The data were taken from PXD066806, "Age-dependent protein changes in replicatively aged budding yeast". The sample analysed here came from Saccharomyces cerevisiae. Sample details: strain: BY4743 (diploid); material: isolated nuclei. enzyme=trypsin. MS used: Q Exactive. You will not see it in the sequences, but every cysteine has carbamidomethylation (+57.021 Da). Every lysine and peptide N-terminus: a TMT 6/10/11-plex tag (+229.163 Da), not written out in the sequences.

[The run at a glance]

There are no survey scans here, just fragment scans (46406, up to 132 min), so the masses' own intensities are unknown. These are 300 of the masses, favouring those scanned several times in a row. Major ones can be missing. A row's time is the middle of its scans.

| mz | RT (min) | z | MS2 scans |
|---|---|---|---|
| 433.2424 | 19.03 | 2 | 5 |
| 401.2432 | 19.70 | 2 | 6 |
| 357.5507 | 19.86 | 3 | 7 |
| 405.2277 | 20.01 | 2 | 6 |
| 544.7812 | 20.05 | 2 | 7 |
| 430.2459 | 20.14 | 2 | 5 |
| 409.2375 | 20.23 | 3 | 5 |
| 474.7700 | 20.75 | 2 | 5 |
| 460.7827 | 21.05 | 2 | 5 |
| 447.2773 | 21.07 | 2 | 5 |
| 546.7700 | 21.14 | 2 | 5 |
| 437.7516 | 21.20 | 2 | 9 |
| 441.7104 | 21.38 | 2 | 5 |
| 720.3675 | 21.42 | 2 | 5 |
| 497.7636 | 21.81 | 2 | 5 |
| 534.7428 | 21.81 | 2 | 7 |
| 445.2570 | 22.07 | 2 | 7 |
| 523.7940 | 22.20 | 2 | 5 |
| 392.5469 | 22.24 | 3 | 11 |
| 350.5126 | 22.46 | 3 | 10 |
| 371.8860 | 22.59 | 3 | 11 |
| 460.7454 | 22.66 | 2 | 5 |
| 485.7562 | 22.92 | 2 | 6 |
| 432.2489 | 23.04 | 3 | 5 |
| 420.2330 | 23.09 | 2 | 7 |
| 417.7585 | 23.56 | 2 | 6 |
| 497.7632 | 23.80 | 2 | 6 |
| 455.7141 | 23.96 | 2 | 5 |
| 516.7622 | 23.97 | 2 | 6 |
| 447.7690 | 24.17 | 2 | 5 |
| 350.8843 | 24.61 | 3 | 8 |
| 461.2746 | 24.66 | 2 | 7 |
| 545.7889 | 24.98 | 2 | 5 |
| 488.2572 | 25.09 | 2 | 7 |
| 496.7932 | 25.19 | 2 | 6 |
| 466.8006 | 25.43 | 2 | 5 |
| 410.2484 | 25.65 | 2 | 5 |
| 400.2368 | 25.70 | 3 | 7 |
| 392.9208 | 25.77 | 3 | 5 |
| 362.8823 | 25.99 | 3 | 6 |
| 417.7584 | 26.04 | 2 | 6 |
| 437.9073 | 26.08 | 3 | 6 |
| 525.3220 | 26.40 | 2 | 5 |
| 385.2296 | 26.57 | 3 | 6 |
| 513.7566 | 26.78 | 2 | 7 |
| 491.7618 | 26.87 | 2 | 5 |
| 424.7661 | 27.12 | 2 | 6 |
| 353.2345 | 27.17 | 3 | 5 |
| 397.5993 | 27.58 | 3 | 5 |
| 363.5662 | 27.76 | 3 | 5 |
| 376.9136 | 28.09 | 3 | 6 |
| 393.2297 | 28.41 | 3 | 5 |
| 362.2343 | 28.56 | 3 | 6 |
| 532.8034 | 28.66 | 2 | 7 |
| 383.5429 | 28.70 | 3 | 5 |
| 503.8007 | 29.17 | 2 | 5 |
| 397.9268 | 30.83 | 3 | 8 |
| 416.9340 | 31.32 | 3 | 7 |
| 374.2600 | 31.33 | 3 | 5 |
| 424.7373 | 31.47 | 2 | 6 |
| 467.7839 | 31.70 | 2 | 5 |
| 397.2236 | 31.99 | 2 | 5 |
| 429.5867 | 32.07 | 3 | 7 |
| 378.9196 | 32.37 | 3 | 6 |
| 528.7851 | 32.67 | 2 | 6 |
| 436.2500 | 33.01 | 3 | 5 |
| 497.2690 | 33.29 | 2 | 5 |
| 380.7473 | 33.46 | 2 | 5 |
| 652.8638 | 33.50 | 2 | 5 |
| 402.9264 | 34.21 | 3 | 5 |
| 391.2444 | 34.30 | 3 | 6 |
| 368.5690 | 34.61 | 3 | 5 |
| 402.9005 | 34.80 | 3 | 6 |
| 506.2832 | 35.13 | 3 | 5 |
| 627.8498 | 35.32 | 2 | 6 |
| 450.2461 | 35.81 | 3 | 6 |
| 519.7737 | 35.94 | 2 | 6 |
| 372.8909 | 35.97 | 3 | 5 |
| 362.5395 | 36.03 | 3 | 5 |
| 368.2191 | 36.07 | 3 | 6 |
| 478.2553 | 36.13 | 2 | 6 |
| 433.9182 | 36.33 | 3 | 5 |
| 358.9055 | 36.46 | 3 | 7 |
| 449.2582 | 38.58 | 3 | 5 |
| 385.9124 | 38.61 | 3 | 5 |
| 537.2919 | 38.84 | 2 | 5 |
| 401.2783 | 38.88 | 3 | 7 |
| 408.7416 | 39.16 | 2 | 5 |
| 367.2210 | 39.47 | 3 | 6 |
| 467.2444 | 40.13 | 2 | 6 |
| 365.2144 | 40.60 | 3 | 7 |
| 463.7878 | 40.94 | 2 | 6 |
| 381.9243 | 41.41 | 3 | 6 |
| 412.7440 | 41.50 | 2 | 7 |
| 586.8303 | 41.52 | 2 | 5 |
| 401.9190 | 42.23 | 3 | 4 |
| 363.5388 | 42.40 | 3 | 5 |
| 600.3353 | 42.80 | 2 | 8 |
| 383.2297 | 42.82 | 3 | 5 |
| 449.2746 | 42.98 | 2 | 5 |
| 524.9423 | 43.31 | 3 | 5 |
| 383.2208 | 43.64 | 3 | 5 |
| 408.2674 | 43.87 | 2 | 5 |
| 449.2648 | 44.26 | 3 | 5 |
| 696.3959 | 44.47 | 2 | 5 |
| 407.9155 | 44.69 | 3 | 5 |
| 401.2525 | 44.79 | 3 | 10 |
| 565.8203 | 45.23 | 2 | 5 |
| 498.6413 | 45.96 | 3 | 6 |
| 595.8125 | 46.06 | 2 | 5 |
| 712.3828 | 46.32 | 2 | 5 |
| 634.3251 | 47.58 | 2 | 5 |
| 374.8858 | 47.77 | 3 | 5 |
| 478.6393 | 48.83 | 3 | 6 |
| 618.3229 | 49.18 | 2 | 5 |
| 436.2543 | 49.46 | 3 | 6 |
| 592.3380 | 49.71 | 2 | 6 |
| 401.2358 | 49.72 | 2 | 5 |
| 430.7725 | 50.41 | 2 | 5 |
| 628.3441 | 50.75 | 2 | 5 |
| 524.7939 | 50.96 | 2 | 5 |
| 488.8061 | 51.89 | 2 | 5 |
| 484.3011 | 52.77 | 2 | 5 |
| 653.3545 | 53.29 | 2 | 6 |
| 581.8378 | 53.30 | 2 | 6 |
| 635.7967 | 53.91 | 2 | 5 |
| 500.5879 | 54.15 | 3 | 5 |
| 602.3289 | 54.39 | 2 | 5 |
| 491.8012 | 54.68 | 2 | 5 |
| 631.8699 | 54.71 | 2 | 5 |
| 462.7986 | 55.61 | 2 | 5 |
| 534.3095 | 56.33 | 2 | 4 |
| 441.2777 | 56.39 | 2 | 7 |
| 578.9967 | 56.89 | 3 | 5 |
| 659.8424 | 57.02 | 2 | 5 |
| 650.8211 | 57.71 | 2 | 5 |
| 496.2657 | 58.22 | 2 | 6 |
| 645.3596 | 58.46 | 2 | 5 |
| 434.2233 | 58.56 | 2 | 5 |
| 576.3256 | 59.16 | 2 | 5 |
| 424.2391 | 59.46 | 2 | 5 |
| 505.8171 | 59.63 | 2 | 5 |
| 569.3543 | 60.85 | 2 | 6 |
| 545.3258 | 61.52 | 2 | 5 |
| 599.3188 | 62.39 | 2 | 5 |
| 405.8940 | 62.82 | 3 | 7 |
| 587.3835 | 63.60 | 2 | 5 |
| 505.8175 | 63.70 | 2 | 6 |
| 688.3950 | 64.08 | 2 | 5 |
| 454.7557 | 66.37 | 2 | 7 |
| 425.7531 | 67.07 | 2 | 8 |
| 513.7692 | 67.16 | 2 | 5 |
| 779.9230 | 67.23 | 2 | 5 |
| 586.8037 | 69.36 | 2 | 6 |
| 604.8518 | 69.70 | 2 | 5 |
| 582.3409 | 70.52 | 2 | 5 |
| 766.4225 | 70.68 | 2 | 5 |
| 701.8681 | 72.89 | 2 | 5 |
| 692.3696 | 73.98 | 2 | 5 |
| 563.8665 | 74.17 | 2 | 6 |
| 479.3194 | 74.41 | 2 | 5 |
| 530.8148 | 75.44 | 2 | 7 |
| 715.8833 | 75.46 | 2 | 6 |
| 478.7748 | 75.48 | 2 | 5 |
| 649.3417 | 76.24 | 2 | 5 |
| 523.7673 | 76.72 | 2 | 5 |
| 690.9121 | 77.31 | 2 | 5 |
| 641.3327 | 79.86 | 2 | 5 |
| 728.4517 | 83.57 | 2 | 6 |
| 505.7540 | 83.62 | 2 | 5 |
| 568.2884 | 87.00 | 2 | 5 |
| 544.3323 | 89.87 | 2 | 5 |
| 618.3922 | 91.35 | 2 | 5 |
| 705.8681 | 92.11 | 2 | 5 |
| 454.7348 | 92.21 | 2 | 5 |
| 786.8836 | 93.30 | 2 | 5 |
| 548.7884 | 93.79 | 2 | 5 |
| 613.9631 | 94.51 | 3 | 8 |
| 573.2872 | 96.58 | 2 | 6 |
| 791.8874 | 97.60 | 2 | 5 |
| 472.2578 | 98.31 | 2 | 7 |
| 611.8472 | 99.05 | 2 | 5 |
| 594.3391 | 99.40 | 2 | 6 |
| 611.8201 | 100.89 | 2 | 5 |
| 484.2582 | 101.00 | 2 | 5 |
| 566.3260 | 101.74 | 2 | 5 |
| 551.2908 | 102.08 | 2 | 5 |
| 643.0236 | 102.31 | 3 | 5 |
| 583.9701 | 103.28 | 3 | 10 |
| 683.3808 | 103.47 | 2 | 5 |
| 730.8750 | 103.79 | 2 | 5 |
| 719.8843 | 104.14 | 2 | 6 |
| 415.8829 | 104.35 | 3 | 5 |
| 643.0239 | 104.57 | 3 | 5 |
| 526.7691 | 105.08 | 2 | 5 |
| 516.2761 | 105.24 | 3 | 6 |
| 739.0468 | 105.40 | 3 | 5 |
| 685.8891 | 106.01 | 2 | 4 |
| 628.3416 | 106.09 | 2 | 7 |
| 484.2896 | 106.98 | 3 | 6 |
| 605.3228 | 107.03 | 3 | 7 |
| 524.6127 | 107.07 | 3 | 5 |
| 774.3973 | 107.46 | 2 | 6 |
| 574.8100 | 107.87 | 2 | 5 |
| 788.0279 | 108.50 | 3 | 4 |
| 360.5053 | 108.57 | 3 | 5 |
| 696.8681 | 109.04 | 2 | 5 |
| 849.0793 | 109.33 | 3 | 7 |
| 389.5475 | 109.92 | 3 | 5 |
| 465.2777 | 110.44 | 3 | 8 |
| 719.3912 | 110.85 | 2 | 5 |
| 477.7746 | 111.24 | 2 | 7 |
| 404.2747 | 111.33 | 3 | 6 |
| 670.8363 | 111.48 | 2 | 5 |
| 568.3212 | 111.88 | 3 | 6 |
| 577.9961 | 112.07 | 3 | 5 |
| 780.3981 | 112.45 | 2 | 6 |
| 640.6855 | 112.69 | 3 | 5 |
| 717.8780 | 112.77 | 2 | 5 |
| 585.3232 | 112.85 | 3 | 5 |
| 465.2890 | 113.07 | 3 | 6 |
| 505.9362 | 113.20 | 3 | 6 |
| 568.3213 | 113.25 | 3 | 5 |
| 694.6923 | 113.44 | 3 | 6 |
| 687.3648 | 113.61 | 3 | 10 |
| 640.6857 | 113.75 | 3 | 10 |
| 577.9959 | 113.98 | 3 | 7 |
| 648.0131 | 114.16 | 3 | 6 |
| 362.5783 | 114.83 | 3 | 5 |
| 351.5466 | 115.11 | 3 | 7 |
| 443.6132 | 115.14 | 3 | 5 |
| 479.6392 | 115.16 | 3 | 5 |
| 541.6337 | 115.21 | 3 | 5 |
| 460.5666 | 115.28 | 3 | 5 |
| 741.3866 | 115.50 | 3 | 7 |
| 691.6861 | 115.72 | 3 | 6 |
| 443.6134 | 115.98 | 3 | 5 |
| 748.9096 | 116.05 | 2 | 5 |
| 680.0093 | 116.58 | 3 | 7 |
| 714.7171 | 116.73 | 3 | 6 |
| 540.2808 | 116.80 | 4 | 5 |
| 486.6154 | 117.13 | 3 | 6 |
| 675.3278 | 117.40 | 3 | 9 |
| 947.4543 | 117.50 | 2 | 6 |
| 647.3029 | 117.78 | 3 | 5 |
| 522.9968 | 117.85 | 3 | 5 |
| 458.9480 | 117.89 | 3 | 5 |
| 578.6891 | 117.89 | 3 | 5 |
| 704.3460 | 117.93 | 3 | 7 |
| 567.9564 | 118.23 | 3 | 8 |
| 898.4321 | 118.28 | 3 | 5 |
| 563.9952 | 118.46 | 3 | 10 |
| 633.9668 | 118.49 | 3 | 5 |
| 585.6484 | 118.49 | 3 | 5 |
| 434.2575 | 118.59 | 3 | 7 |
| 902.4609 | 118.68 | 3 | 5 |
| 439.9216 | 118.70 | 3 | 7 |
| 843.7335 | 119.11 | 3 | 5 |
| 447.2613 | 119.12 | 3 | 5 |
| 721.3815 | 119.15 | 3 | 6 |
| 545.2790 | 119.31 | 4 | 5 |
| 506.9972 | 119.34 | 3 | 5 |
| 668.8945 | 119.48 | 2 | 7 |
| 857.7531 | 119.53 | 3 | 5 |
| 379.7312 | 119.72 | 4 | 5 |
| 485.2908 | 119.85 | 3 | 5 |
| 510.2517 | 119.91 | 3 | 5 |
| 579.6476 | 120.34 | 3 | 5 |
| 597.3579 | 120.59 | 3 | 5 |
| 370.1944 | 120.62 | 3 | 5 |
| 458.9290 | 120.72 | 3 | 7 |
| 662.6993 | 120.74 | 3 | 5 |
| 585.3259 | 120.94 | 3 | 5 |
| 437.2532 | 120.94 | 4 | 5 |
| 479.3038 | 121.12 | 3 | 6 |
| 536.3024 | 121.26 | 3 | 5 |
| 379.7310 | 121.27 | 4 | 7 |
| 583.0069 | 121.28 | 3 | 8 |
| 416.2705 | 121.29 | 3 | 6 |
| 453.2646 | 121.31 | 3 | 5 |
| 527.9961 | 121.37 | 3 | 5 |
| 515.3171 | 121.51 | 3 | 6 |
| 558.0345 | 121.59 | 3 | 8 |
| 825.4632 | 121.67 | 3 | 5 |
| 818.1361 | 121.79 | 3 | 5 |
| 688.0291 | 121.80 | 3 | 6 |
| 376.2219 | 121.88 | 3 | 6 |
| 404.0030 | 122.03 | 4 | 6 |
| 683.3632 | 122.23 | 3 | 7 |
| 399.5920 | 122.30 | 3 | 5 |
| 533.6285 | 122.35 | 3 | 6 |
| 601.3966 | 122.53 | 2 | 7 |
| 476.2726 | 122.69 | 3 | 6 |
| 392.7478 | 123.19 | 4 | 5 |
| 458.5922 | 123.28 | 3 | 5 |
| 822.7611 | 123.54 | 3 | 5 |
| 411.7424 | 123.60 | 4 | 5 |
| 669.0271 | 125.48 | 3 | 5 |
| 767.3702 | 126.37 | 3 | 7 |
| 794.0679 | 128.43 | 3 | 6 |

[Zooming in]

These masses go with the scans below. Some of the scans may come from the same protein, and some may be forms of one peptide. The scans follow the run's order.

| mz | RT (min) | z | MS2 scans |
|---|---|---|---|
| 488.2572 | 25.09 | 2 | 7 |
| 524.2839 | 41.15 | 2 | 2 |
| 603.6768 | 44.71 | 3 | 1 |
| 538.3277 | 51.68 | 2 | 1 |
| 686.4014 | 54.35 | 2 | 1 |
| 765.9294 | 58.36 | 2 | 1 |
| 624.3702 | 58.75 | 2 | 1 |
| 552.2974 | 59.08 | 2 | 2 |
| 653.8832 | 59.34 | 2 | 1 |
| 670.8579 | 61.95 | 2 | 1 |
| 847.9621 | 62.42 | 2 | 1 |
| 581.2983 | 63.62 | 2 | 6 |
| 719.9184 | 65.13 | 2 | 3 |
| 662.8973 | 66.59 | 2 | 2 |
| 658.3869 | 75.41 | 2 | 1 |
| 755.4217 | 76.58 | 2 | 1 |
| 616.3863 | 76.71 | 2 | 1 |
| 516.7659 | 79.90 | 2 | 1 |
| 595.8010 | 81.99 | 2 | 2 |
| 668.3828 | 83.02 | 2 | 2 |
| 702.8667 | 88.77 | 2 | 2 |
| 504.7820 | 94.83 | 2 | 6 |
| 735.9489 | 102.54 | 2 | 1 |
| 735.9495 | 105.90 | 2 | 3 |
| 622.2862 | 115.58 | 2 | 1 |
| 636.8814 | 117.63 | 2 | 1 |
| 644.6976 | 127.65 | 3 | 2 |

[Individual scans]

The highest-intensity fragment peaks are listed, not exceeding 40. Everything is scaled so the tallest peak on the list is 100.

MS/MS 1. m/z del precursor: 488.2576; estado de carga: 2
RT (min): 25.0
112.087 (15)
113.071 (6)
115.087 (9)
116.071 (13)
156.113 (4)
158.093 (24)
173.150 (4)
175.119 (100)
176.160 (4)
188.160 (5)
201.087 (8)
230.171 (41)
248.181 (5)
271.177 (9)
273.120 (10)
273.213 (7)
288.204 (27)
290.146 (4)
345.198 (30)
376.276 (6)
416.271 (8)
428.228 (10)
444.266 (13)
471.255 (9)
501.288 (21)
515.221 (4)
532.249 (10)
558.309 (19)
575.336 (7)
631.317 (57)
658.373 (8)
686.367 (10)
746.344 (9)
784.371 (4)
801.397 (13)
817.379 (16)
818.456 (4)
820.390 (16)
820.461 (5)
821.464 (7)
Suggested sequence: DVGGQDR 0.99
Source protein: ADP-ribosylation factor 2 (ARF2, P19146) (or a close relative)
Peak identities: 112.087 imm. R-NH3 | 158.093 y1-NH3 | 175.119 y1 | 230.171 cleaved tag | 273.120 y2-NH3 | 290.146 y2 | 345.198 b1 | 416.271 a2 | 444.266 b2 | 501.288 b3 | 515.221 y5-NH3 | 532.249 y5 | 558.309 b4 | 631.317 y6 | 658.373 a5 | 686.367 b5 | 784.371 b6-NH3 | 801.397 b6

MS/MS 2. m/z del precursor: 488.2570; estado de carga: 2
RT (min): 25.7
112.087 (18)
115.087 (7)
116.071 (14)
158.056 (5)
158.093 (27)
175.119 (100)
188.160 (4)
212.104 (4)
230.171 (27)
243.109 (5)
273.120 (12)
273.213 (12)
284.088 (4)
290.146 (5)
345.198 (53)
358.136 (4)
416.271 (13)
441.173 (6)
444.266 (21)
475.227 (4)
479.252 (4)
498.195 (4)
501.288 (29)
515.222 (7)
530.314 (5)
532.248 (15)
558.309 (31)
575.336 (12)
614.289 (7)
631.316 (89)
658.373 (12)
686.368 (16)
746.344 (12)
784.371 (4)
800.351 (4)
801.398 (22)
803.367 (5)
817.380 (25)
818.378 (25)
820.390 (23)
Same precursor as scan 1. Recurring here: that scan's b3, b4, b5, b6, y1, y2, y5 and y6.
Suggested sequence: DVGGQDR 0.99
Source protein: ADP-ribosylation factor 2 (ARF2, P19146) (or a close relative)
Peak identities: 112.087 imm. R-NH3 | 158.093 y1-NH3 | 175.119 y1 | 230.171 cleaved tag | 243.109 int(GGQ) | 273.120 y2-NH3 | 290.146 y2 | 345.198 b1 | 358.136 int(GGQD) | 416.271 a2 | 444.266 b2 | 475.227 y4 | 479.252 p-H2O^2 | 501.288 b3 | 515.222 y5-NH3 | 530.314 a4 | 532.248 y5 | 558.309 b4 | 614.289 y6-NH3 | 631.316 y6 | 658.373 a5 | 686.368 b5 | 784.371 b6-NH3 | 801.398 b6

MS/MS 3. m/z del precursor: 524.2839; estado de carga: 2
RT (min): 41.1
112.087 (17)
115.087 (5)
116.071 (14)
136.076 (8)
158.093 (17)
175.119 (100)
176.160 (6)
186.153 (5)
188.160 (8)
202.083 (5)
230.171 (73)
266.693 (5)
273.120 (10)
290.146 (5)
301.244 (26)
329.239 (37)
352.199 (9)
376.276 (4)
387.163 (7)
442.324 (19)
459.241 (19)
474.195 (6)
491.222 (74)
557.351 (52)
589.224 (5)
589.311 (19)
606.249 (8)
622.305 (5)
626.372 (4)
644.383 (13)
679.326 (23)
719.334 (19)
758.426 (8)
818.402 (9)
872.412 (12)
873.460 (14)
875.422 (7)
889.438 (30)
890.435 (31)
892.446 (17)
Suggested sequence: VIDSNDR 0.99
Source protein: ADP-ribosylation factor 2 (ARF2, P19146)
Peak identities: 112.087 imm. R-NH3 | 158.093 y1-NH3 | 175.119 y1 | 202.083 int(SN) | 230.171 cleaved tag | 273.120 y2-NH3 | 290.146 y2 | 301.244 a1 | 329.239 b1 | 387.163 y3-NH3 | 442.324 b2 | 474.195 y4-NH3 | 491.222 y4 | 557.351 b3 | 589.224 y5-NH3 | 606.249 y5 | 626.372 b4-H2O | 644.383 b4 | 719.334 y6 | 758.426 b5 | 873.460 b6

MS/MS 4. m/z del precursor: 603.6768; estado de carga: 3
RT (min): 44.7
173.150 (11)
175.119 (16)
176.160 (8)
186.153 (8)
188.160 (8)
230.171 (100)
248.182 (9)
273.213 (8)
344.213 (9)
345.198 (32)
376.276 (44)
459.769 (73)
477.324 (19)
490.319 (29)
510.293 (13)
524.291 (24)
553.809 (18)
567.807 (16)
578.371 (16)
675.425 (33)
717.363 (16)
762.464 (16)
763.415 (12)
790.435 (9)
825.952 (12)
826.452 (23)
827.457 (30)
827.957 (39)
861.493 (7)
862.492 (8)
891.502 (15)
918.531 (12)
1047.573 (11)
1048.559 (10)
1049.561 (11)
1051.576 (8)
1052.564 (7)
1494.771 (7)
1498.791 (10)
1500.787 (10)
Suggested sequence: SKEDESPTTK 0.99
Source protein: DNA replication licensing factor MCM7 (MCM7, P38132)
Peak identities: 230.171 cleaved tag | 376.276 y1 | 459.769 b4^2 | 477.324 y2 | 524.291 b5^2 | 567.807 b6^2 | 578.371 y3 | 675.425 y4 | 762.464 y5 | 891.502 y6 | 918.531 b4 | 1047.573 b5

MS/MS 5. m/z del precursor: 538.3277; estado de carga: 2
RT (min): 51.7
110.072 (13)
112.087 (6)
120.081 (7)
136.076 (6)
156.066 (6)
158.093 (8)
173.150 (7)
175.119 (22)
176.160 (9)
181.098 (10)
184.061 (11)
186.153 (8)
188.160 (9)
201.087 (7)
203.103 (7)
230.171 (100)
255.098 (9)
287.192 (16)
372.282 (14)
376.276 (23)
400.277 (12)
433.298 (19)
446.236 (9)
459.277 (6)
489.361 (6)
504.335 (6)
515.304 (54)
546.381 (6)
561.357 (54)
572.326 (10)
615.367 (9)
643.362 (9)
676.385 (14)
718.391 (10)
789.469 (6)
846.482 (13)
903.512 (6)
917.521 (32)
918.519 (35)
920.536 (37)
Suggested sequence: GLDGAGK 0.99
Source protein: ADP-ribosylation factor 2 (ARF2, P19146) (or a close relative)
Peak identities: 230.171 cleaved tag | 287.192 b1 | 372.282 a2 | 376.276 y1 | 400.277 b2 | 433.298 y2 | 504.335 y3 | 515.304 b3 | 561.357 y4 | 572.326 b4 | 615.367 a5 | 643.362 b5 | 676.385 y5 | 789.469 y6

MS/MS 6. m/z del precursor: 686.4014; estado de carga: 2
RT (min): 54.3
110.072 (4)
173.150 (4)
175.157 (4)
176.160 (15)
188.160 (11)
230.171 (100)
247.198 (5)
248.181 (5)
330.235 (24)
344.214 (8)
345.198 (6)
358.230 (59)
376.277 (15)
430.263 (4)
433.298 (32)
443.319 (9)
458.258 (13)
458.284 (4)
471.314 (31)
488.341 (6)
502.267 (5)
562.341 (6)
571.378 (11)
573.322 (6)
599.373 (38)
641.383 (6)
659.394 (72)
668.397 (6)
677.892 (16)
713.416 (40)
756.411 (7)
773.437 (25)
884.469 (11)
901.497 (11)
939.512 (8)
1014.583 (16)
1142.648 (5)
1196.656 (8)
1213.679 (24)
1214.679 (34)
Suggested sequence: QLQNPEGK 0.99
Source protein: Ribonucleoside-diphosphate reductase small chain 2 (RNR4, P49723)
Peak identities: 230.171 cleaved tag | 330.235 a1 | 358.230 b1 | 376.277 y1 | 433.298 y2 | 443.319 a2 | 471.314 b2 | 562.341 y3 | 571.378 a3 | 599.373 b3 | 641.383 y4-H2O | 659.394 y4 | 677.892 p-NH3^2 | 713.416 b4 | 756.411 y5-NH3 | 773.437 y5 | 884.469 y6-NH3 | 901.497 y6 | 939.512 b6 | 1014.583 y7

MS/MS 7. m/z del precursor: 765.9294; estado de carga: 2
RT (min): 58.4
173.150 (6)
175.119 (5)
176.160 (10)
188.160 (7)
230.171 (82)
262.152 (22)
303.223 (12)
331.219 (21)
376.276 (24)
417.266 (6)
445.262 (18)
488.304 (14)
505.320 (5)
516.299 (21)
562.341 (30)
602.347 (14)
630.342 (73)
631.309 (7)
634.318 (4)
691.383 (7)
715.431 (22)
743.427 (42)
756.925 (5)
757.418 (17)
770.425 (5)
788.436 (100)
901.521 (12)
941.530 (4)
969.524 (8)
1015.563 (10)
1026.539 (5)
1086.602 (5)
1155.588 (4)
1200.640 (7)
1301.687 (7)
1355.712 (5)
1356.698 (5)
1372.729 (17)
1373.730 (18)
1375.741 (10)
Suggested sequence: TNANLPEGEK 0.99
Source protein: Threonine synthase (THR4, P16120)
Peak identities: 230.171 cleaved tag | 303.223 a1 | 331.219 b1 | 376.276 y1 | 417.266 a2 | 445.262 b2 | 488.304 a3 | 505.320 y2 | 516.299 b3 | 562.341 y3 | 602.347 a4 | 630.342 b4 | 691.383 y4 | 715.431 a5 | 743.427 b5 | 756.925 p-H2O^2 | 757.418 p-NH3^2 | 770.425 y5-H2O | 788.436 y5 | 901.521 y6 | 941.530 a7 | 969.524 b7 | 1015.563 y7 | 1026.539 b8 | 1086.602 y8 | 1155.588 b9 | 1200.640 y9

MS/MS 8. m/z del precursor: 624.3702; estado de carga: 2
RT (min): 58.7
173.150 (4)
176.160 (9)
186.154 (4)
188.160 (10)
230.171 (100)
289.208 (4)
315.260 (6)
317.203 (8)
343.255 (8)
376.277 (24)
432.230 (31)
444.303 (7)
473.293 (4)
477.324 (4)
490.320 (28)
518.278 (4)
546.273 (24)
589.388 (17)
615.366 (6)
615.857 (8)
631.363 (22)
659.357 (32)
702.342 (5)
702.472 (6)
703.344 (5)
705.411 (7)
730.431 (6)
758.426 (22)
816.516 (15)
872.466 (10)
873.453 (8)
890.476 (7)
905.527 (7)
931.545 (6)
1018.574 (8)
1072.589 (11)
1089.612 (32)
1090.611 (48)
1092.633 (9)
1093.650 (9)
Suggested sequence: SDNLVNK 0.99
Source protein: Ribonucleoside-diphosphate reductase small chain 2 (RNR4, P49723)
Peak identities: 230.171 cleaved tag | 289.208 a1 | 317.203 b1 | 376.277 y1 | 432.230 b2 | 473.293 y2-NH3 | 490.320 y2 | 518.278 a3 | 546.273 b3 | 589.388 y3 | 615.366 p-H2O^2 | 615.857 p-NH3^2 | 631.363 a4 | 659.357 b4 | 702.472 y4 | 730.431 a5 | 758.426 b5 | 816.516 y5 | 872.466 b6 | 931.545 y6

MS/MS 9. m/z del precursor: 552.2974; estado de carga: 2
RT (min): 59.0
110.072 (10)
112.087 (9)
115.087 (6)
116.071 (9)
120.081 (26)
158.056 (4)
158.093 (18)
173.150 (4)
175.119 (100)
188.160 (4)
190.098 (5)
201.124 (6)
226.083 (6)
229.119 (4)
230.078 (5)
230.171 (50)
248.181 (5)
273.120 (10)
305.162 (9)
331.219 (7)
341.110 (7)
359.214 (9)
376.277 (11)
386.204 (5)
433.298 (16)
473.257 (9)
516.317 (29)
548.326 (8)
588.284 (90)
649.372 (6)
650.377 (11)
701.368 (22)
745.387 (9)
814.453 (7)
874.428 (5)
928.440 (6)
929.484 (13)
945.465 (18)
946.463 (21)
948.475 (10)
Suggested sequence: ENDILDR 0.99
Source protein: Threonine synthase (THR4, P16120)
Peak identities: 112.087 imm. R-NH3 | 158.093 y1-NH3 | 175.119 y1 | 201.124 int(DI-CO) | 229.119 int(DI) | 230.078 int(ND) | 230.171 cleaved tag | 273.120 y2-NH3 | 331.219 a1 | 359.214 b1 | 386.204 y3-NH3 | 473.257 b2 | 516.317 y4 | 588.284 b3 | 701.368 b4 | 745.387 y6 | 814.453 b5 | 929.484 b6

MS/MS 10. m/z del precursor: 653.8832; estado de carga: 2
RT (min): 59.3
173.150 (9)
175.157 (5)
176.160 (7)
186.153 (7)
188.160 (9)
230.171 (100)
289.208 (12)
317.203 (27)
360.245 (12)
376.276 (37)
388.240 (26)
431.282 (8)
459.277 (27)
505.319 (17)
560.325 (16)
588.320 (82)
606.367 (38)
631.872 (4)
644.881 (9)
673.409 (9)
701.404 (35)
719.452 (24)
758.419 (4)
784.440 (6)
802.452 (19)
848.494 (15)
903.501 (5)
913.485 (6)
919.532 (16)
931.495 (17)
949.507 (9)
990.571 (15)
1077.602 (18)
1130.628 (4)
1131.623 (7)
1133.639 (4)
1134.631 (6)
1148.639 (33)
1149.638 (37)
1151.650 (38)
Suggested sequence: SAAEITEK 0.99
Source protein: ADP-ribosylation factor 2 (ARF2, P19146) (or a close relative)
Peak identities: 230.171 cleaved tag | 289.208 a1 | 317.203 b1 | 360.245 a2 | 376.276 y1 | 388.240 b2 | 431.282 a3 | 459.277 b3 | 505.319 y2 | 560.325 a4 | 588.320 b4 | 606.367 y3 | 644.881 p-H2O^2 | 673.409 a5 | 701.404 b5 | 719.452 y4 | 784.440 b6-H2O | 802.452 b6 | 848.494 y5 | 903.501 a7 | 913.485 b7-H2O | 919.532 y6 | 931.495 b7 | 990.571 y7

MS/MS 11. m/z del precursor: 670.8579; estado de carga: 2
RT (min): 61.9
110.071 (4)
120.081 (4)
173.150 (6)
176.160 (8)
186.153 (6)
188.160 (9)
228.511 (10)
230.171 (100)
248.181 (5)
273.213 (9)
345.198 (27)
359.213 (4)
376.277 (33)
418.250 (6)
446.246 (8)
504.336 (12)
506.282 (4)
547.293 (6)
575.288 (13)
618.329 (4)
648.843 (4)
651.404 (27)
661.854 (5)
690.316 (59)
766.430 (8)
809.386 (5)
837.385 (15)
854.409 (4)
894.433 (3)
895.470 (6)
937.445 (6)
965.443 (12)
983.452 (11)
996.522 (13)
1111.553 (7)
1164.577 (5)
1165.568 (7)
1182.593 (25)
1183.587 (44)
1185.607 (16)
Suggested sequence: DTEDFQK 0.99
Source protein: Ribonucleoside-diphosphate reductase small chain 2 (RNR4, P49723)
Peak identities: 120.081 imm. F | 230.171 cleaved tag | 345.198 b1 | 376.277 y1 | 418.250 a2 | 446.246 b2 | 504.336 y2 | 547.293 a3 | 575.288 b3 | 651.404 y3 | 661.854 p-H2O^2 | 690.316 b4 | 766.430 y4 | 809.386 a5 | 837.385 b5 | 895.470 y5 | 937.445 a6 | 965.443 b6 | 996.522 y6

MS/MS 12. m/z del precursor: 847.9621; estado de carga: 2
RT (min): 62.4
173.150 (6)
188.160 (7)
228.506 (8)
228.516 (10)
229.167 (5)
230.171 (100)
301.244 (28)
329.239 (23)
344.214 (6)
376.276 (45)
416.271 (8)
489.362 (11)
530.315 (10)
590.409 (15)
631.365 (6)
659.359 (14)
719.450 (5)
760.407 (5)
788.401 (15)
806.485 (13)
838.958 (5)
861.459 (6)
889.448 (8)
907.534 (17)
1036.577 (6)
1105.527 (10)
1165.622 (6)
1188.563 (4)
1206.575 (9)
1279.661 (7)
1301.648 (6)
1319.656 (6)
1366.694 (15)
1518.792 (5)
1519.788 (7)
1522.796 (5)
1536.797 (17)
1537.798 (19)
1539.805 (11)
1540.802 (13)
Suggested sequence: VSNEETSETIK 0.99
Source protein: Threonine synthase (THR4, P16120)
Peak identities: 230.171 cleaved tag | 301.244 a1 | 329.239 b1 | 376.276 y1 | 416.271 b2 | 489.362 y2 | 530.315 b3 | 590.409 y3 | 631.365 a4 | 659.359 b4 | 719.450 y4 | 760.407 a5 | 788.401 b5 | 806.485 y5 | 838.958 p-H2O^2 | 861.459 a6 | 889.448 b6 | 907.534 y6 | 1036.577 y7 | 1105.527 b8 | 1165.622 y8 | 1188.563 b9-H2O | 1206.575 b9 | 1279.661 y9 | 1301.648 b10-H2O | 1319.656 b10 | 1366.694 y10

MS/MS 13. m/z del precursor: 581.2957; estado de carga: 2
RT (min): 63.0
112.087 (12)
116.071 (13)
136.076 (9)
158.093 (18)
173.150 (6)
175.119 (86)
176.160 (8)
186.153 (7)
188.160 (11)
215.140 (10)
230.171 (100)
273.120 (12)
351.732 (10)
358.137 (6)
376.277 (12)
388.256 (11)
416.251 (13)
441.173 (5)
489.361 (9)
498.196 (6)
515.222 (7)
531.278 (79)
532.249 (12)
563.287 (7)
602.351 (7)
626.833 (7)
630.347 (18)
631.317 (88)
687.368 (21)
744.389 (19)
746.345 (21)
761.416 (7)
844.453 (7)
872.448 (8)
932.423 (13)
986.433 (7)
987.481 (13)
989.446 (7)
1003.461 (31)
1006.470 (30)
Against scan 1, this peptide measures about 186.08 Da heavier. The peaks in common include scan 1's y1, y5 and y6. Moved by the same mass: scan 1's b1 to 531.278 (b2 here), b2 to 630.347 (b3 here), b3 to 687.368 (b4 here), b4 to 744.389 (b5 here), b5 to 872.448 (b6 here).
Suggested sequence: WDVGGQDR 0.99
Source protein: ADP-ribosylation factor 2 (ARF2, P19146) (or a close relative)
Peak identities: 112.087 imm. R-NH3 | 158.093 y1-NH3 | 175.119 y1 | 230.171 cleaved tag | 273.120 y2-NH3 | 358.137 int(GGQD) | 388.256 a1 | 416.251 b1 | 515.222 y5-NH3 | 531.278 b2 | 532.249 y5 | 602.351 a3 | 630.347 b3 | 631.317 y6 | 687.368 b4 | 744.389 b5 | 746.345 y7 | 844.453 a6 | 872.448 b6 | 987.481 b7

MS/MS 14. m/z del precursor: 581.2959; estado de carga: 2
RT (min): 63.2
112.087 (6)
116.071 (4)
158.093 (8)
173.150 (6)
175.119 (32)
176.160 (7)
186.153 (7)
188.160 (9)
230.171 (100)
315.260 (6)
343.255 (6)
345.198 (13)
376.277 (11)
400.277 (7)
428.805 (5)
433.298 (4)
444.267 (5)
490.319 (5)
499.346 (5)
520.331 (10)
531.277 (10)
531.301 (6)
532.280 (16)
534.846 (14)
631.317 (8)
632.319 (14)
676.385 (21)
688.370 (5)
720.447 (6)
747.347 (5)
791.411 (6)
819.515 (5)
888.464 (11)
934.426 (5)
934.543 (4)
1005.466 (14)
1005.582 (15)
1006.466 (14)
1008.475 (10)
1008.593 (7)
Suggested sequence: WDVGGQDR 0.30
Source protein: ADP-ribosylation factor 2 (ARF2, P19146) (or a close relative), if the peptide is right
Peak identities: 112.087 imm. R-NH3 | 158.093 y1-NH3 | 175.119 y1 | 230.171 cleaved tag | 531.277 b2 | 631.317 y6

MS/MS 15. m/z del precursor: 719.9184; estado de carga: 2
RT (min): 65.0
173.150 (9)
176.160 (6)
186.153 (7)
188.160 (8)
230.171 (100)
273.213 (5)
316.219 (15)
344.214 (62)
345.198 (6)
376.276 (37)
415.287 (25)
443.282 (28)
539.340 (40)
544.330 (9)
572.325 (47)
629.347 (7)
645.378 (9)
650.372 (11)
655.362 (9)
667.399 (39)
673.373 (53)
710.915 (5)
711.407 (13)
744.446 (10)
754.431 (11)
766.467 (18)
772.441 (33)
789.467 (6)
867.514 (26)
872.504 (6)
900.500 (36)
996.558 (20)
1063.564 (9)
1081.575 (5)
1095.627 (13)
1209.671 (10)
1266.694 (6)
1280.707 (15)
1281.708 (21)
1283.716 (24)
Suggested sequence: NVETVQYK 0.99
Source protein: ADP-ribosylation factor 2 (ARF2, P19146) (or a close relative)
Peak identities: 230.171 cleaved tag | 316.219 a1 | 344.214 b1 | 376.276 y1 | 415.287 a2 | 443.282 b2 | 539.340 y2 | 544.330 a3 | 572.325 b3 | 645.378 a4 | 650.372 y3-NH3 | 655.362 b4-H2O | 667.399 y3 | 673.373 b4 | 710.915 p-H2O^2 | 711.407 p-NH3^2 | 744.446 a5 | 754.431 b5-H2O | 766.467 y4 | 772.441 b5 | 867.514 y5 | 872.504 a6 | 900.500 b6 | 996.558 y6 | 1063.564 b7 | 1095.627 y7

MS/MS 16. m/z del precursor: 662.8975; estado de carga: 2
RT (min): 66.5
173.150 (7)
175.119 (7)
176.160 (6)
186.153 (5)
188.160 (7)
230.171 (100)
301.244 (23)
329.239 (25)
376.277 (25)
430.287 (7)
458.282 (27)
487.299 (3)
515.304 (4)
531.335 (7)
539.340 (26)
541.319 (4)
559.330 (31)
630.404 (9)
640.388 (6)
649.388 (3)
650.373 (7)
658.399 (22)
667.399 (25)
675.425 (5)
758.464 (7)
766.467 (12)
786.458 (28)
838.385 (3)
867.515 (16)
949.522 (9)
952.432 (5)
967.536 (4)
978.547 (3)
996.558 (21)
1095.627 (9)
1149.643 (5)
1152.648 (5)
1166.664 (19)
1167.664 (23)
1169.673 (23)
Relative to scan 15, this peptide measures about 114.04 Da lighter. Shared peaks include scan 15's y1, y2, y3, y4, y5 and y6. Shifted by that mass: that scan's b2 to 329.239 (b1 here), b3 to 458.282 (b2 here), b4 to 559.330 (b3 here), b5 to 658.399 (b4 here), b6 to 786.458 (b5 here).
Suggested sequence: VETVQYK 0.99
Source protein: ADP-ribosylation factor 2 (ARF2, P19146) (or a close relative)
Peak identities: 230.171 cleaved tag | 301.244 a1 | 329.239 b1 | 376.277 y1 | 430.287 a2 | 458.282 b2 | 531.335 a3 | 539.340 y2 | 541.319 b3-H2O | 559.330 b3 | 630.404 a4 | 640.388 b4-H2O | 649.388 y3-H2O | 650.373 y3-NH3 | 658.399 b4 | 667.399 y3 | 758.464 a5 | 766.467 y4 | 786.458 b5 | 867.515 y5 | 949.522 b6 | 978.547 y6-H2O | 996.558 y6

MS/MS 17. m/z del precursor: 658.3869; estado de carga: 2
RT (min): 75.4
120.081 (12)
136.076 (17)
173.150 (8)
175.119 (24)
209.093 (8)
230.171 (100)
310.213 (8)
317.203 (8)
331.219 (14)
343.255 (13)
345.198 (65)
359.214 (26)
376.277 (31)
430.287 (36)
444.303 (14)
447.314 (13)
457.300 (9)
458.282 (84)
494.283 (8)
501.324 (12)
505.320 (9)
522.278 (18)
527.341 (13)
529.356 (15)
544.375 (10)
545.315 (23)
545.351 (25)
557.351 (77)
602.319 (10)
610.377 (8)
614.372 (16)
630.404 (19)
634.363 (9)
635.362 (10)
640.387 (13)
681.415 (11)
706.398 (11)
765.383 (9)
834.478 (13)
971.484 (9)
Suggested sequence: EYIAYAK 0.99
Source protein: DNA replication licensing factor MCM7 (MCM7, P38132)
Peak identities: 136.076 imm. Y | 230.171 cleaved tag | 331.219 a1 | 359.214 b1 | 376.277 y1 | 430.287 y2-NH3 | 447.314 y2 | 494.283 a2 | 522.278 b2 | 610.377 y3 | 635.362 b3 | 681.415 y4 | 706.398 b4

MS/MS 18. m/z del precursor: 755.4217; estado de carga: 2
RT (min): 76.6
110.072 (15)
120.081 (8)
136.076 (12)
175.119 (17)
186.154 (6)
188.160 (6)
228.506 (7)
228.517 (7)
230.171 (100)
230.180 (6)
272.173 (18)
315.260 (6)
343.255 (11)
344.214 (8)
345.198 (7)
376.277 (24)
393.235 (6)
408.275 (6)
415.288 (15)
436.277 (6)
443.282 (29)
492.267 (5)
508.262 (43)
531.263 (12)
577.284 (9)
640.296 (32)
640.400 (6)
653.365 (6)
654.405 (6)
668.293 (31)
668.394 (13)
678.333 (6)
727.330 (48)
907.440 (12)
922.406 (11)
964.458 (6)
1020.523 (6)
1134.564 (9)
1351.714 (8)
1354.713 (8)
Suggested sequence: DGEFTQLNK 0.90
Source protein: Vacuolar membrane protein PEP3 (PEP3, P27801)
Peak identities: 120.081 imm. F | 230.171 cleaved tag | 345.198 b1 | 376.277 y1 | 531.263 b3 | 678.333 b4 | 907.440 b6 | 1020.523 b7 | 1134.564 b8

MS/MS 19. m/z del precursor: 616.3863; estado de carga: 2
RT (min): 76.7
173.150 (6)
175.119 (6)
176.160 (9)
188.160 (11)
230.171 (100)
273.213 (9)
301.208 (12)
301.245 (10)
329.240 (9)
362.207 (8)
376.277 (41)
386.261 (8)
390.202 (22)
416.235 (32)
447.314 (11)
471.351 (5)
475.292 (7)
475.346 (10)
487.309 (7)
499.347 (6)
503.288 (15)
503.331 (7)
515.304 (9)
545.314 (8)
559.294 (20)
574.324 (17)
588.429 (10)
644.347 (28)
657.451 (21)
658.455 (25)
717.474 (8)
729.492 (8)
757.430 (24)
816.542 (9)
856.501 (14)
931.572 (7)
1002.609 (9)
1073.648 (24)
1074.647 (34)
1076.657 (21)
Suggested sequence: ADVELVK 0.99
Source protein: Threonine synthase (THR4, P16120)
Peak identities: 230.171 cleaved tag | 273.213 a1 | 301.208 b1 | 376.277 y1 | 416.235 b2 | 475.346 y2 | 487.309 a3 | 515.304 b3 | 588.429 y3 | 644.347 b4 | 717.474 y4 | 757.430 b5 | 816.542 y5 | 856.501 b6 | 931.572 y6

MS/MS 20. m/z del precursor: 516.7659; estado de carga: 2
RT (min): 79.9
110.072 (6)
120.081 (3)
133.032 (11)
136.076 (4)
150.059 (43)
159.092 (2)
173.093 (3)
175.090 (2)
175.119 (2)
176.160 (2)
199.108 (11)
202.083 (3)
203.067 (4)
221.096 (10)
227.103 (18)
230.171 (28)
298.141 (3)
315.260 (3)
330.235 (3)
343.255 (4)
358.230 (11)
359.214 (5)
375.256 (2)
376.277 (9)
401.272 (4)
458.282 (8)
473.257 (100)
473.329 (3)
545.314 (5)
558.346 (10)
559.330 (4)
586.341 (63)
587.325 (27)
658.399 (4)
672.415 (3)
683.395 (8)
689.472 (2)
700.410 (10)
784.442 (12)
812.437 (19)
Suggested sequence: QDLPEAM 0.99
Source protein: ADP-ribosylation factor 2 (ARF2, P19146) (or a close relative)
Peak identities: 150.059 y1 | 199.108 int(PE-CO) | 221.096 y2 | 227.103 int(PE) | 230.171 cleaved tag | 298.141 int(PEA) | 330.235 a1 | 358.230 b1 | 473.257 b2 | 558.346 a3 | 586.341 b3 | 683.395 b4 | 784.442 a5 | 812.437 b5

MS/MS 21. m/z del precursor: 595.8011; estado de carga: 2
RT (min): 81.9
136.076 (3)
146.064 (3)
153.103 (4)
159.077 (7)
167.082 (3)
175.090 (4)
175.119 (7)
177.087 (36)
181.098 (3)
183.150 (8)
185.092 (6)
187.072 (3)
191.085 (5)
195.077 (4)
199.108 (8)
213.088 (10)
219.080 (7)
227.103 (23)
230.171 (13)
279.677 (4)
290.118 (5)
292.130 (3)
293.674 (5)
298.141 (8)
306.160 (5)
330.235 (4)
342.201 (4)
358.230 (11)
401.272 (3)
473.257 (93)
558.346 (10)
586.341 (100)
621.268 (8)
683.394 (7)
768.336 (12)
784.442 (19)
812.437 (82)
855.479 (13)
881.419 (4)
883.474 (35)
Compared with scan 20, the neutral mass is about 158.07 Da heavier. Recurring here: that scan's b1, b2, b3, b4 and b5.
Suggested sequence: QDLPEAMSA 0.99
Source protein: ADP-ribosylation factor 2 (ARF2, P19146) (or a close relative)
Peak identities: 159.077 y2-H2O | 177.087 y2 | 191.085 int(MS-CO) | 199.108 int(PE-CO) | 219.080 int(MS) | 227.103 int(PE) | 230.171 cleaved tag | 290.118 y3-H2O | 298.141 int(PEA) | 330.235 a1 | 358.230 b1 | 473.257 b2 | 558.346 a3 | 586.341 b3 | 683.394 b4 | 784.442 a5 | 812.437 b5 | 855.479 a6 | 883.474 b6

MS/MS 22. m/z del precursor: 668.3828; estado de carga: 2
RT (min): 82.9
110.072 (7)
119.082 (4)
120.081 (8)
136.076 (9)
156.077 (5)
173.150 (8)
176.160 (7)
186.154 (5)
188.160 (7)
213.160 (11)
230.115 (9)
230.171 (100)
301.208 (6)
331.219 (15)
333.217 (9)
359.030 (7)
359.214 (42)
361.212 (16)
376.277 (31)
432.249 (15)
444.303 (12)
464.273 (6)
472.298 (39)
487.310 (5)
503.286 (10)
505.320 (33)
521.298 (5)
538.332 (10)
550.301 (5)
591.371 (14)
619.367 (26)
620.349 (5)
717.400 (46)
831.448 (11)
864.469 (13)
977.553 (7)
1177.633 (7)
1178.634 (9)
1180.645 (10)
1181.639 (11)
Suggested sequence: ELFPDEK 0.99
Source protein: Probable electron transfer flavoprotein-ubiquinone oxidoreductase, mitochondrial (CIR2, Q08822)
Peak identities: 120.081 imm. F | 230.171 cleaved tag | 331.219 a1 | 359.214 b1 | 376.277 y1 | 444.303 a2 | 472.298 b2 | 487.310 y2-H2O | 505.320 y2 | 591.371 a3 | 619.367 b3 | 620.349 y3 | 717.400 y4 | 831.448 b5 | 864.469 y5 | 977.553 y6

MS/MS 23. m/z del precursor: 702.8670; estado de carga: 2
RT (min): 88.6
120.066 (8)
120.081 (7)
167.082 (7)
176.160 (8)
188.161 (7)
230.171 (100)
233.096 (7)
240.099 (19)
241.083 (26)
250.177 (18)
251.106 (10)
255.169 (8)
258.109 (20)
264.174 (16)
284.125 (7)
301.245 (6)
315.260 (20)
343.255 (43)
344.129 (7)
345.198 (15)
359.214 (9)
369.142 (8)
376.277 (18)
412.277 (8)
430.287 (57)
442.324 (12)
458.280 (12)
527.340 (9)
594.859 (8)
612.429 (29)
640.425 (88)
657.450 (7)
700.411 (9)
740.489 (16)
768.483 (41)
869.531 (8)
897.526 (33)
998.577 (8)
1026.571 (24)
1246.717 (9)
Suggested sequence: ISPIQEEQMT 0.99
Source protein: Threonine synthase (THR4, P16120)
Peak identities: 120.066 y1 | 230.171 cleaved tag | 233.096 y2-H2O | 240.099 int(QE-H2O) | 251.106 y2 | 258.109 int(QE) | 315.260 a1 | 343.255 b1 | 412.277 b2-H2O | 430.287 b2 | 527.340 b3 | 612.429 a4 | 640.425 b4 | 740.489 a5 | 768.483 b5 | 869.531 a6 | 897.526 b6 | 998.577 a7 | 1026.571 b7

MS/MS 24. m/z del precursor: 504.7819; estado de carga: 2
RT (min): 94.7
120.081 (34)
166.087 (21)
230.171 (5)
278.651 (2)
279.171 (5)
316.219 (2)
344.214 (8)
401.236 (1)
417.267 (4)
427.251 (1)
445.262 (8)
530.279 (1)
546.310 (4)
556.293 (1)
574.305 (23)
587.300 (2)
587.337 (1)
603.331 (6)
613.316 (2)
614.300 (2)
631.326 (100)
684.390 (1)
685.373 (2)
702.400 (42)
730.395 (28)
Suggested sequence: NTEGVIF 0.99
Source protein: ADP-ribosylation factor 2 (ARF2, P19146) (or a close relative)
Peak identities: 120.081 imm. F | 166.087 y1 | 230.171 cleaved tag | 279.171 y2 | 316.219 a1 | 344.214 b1 | 417.267 a2 | 427.251 b2-H2O | 445.262 b2 | 546.310 a3 | 556.293 b3-H2O | 574.305 b3 | 603.331 a4 | 613.316 b4-H2O | 614.300 b4-NH3 | 631.326 b4 | 702.400 a5 | 730.395 b5

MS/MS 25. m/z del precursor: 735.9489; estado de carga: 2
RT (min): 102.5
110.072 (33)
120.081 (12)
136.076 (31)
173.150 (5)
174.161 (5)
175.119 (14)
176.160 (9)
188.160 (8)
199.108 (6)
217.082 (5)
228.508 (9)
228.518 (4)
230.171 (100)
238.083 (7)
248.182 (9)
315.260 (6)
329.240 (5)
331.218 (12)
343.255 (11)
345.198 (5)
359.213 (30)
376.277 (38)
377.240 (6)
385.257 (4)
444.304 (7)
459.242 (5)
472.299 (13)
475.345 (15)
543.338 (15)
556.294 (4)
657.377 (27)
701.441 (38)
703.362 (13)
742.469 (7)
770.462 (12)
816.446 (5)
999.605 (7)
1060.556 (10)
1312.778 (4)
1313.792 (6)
Suggested sequence: EIANLPEVK 0.99
Source protein: Ribonucleoside-diphosphate reductase small chain 2 (RNR4, P49723)
Peak identities: 230.171 cleaved tag | 331.218 a1 | 359.213 b1 | 376.277 y1 | 444.304 a2 | 472.299 b2 | 475.345 y2 | 543.338 b3 | 657.377 b4 | 701.441 y4 | 742.469 a5 | 770.462 b5 | 999.605 y7

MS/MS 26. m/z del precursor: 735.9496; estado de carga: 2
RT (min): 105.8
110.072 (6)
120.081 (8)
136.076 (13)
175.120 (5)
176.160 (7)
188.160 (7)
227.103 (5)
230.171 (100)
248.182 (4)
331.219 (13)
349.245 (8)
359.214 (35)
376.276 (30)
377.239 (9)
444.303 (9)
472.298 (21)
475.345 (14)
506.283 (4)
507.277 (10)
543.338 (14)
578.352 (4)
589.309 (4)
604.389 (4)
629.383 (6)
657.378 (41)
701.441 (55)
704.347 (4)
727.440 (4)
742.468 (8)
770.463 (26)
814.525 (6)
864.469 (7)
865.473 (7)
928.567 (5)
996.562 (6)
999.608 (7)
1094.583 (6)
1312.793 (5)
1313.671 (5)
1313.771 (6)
Same precursor as scan 25, but 3 min later. Recurring here: that scan's b2, b3, b4, b5, y1, y2, y4 and y7.
Suggested sequence: EIANLPEVK 0.99
Source protein: Ribonucleoside-diphosphate reductase small chain 2 (RNR4, P49723)
Peak identities: 227.103 int(PE) | 230.171 cleaved tag | 331.219 a1 | 359.214 b1 | 376.276 y1 | 444.303 a2 | 472.298 b2 | 475.345 y2 | 543.338 b3 | 604.389 y3 | 629.383 a4 | 657.378 b4 | 701.441 y4 | 727.440 p-NH3^2 | 742.468 a5 | 770.463 b5 | 814.525 y5 | 928.567 y6 | 996.562 b7 | 999.608 y7

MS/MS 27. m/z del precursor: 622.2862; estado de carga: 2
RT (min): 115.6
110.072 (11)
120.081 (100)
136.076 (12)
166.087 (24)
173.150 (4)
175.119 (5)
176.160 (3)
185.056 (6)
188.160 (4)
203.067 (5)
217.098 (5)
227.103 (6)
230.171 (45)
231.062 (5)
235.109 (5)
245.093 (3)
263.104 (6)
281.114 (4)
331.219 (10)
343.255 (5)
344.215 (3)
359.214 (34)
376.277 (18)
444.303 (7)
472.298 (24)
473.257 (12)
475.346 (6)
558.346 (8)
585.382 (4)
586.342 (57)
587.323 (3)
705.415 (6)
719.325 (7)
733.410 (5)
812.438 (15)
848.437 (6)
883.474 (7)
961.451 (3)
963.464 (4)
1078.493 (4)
Suggested sequence: EINFDDDF 0.99
Source protein: Ribonucleoside-diphosphate reductase small chain 2 (RNR4, P49723)
Peak identities: 120.081 imm. F | 166.087 y1 | 203.067 int(DD-CO) | 230.171 cleaved tag | 231.062 int(DD) | 263.104 y2-H2O | 281.114 y2 | 331.219 a1 | 359.214 b1 | 444.303 a2 | 472.298 b2 | 558.346 a3 | 586.342 b3 | 705.415 a4 | 733.410 b4 | 848.437 b5 | 963.464 b6 | 1078.493 b7

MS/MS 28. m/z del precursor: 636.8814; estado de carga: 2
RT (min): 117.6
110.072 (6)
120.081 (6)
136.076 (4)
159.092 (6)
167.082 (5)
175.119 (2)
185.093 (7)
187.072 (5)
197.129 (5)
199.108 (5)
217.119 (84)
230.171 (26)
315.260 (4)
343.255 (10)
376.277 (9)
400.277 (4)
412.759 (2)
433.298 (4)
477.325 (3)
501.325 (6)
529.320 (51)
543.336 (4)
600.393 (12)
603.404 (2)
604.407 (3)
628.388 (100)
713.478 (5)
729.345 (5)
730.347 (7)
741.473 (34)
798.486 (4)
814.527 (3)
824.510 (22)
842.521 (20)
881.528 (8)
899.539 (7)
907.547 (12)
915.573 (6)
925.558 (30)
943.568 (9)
Suggested sequence: LGEVITTIPT 0.99
Source protein: ADP-ribosylation factor 2 (ARF2, P19146) (or a close relative)
Peak identities: 187.072 int(GE) | 199.108 y2-H2O | 217.119 y2 | 230.171 cleaved tag | 315.260 a1 | 343.255 b1 | 400.277 b2 | 501.325 a3 | 529.320 b3 | 600.393 a4 | 628.388 b4 | 713.478 a5 | 741.473 b5 | 814.527 a6 | 824.510 b6-H2O | 842.521 b6 | 915.573 a7 | 925.558 b7-H2O | 943.568 b7

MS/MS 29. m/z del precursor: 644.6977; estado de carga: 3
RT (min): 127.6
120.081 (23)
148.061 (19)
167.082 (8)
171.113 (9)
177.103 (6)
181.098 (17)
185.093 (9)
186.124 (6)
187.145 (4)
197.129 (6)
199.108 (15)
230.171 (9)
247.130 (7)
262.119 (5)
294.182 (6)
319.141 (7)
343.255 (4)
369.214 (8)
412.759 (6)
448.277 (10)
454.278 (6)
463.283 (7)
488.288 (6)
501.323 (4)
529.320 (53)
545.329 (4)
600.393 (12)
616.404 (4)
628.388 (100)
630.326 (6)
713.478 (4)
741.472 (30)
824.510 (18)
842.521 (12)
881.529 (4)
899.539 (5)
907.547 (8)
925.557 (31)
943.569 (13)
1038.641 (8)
Compared with scan 28, this peptide measures about 659.32 Da heavier. Shared peaks include scan 28's b1, b3, b4, b5, b6 and b7.
Suggested sequence: LGEVITTIPTIGFNVE 0.99
Source protein: ADP-ribosylation factor 2 (ARF2, P19146) (or a close relative)
Peak identities: 120.081 imm. F | 148.061 y1 | 171.113 int(IG) | 181.098 int(PT-H2O) | 199.108 int(PT) | 230.171 cleaved tag | 247.130 y2 | 262.119 int(FN) | 319.141 int(GFN) | 343.255 b1 | 369.214 int(PTIG) | 501.323 a3 | 529.320 b3 | 600.393 a4 | 628.388 b4 | 630.326 int(PTIGFN) | 713.478 a5 | 741.472 b5 | 824.510 b6-H2O | 842.521 b6 | 925.557 b7-H2O | 943.569 b7 | 1038.641 b8-H2O

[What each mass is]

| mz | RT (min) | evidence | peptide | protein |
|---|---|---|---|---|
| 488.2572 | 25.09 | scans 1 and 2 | DVGGQDR | ARF2 (or a close relative) |
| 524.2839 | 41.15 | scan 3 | VIDSNDR | ARF2 |
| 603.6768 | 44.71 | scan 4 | SKEDESPTTK | MCM7 |
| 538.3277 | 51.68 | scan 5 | GLDGAGK | ARF2 (or a close relative) |
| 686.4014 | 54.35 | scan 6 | QLQNPEGK | RNR4 |
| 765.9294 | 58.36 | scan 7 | TNANLPEGEK | THR4 |
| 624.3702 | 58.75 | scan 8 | SDNLVNK | RNR4 |
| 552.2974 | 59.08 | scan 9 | ENDILDR | THR4 |
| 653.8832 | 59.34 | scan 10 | SAAEITEK | ARF2 (or a close relative) |
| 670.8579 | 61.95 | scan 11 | DTEDFQK | RNR4 |
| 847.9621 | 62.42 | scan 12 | VSNEETSETIK | THR4 |
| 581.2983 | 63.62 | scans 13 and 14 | WDVGGQDR | ARF2 (or a close relative) |
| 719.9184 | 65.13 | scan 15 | NVETVQYK | ARF2 (or a close relative) |
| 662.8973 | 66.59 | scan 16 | VETVQYK | ARF2 (or a close relative) |
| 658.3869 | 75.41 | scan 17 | EYIAYAK | MCM7 |
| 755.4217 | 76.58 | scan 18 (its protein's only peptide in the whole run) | DGEFTQLNK | PEP3 (rests on one peptide) |
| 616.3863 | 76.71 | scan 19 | ADVELVK | THR4 |
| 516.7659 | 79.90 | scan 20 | QDLPEAM | ARF2 (or a close relative) |
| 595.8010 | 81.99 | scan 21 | QDLPEAMSA | ARF2 (or a close relative) |
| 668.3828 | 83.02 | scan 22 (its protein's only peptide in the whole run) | ELFPDEK | CIR2 (rests on one peptide) |
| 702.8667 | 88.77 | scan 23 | ISPIQEEQMT | THR4 |
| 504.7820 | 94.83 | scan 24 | NTEGVIF | ARF2 (or a close relative) |
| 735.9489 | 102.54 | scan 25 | EIANLPEVK | RNR4 |
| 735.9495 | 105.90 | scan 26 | EIANLPEVK | RNR4 |
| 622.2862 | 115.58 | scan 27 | EINFDDDF | RNR4 |
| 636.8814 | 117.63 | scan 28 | LGEVITTIPT | ARF2 (or a close relative) |
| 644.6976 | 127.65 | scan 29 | LGEVITTIPTIGFNVE | ARF2 (or a close relative) |

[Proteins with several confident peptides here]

- Scans 1, 2, 3, 5, 10, 13, 15, 16, 20, 21, 24, 28 and 29: 12 peptides of ADP-ribosylation factor 2 (ARF2, P19146). These scans cover residues 24-30, 39-59, 66-73, 84-97 and 128-142 of its 181 residues. 11 of the peptides could also come from a close relative. Scan 14 may belong here too.
- Scans 4 and 17: 2 peptides of DNA replication licensing factor MCM7 (MCM7, P38132). These scans cover residues 640-646 and 734-743 of its 845 residues.
- Scans 6, 8, 11, 25, 26 and 27: 5 peptides of Ribonucleoside-diphosphate reductase small chain 2 (RNR4, P49723). These scans cover residues 67-73, 92-98, 107-114, 150-158 and 338-345 of its 345 residues.
- Scans 7, 9, 12, 19 and 23: 5 peptides of Threonine synthase (THR4, P16120). These scans cover residues 142-151, 189-198, 304-310, 395-405 and 496-502 of its 514 residues.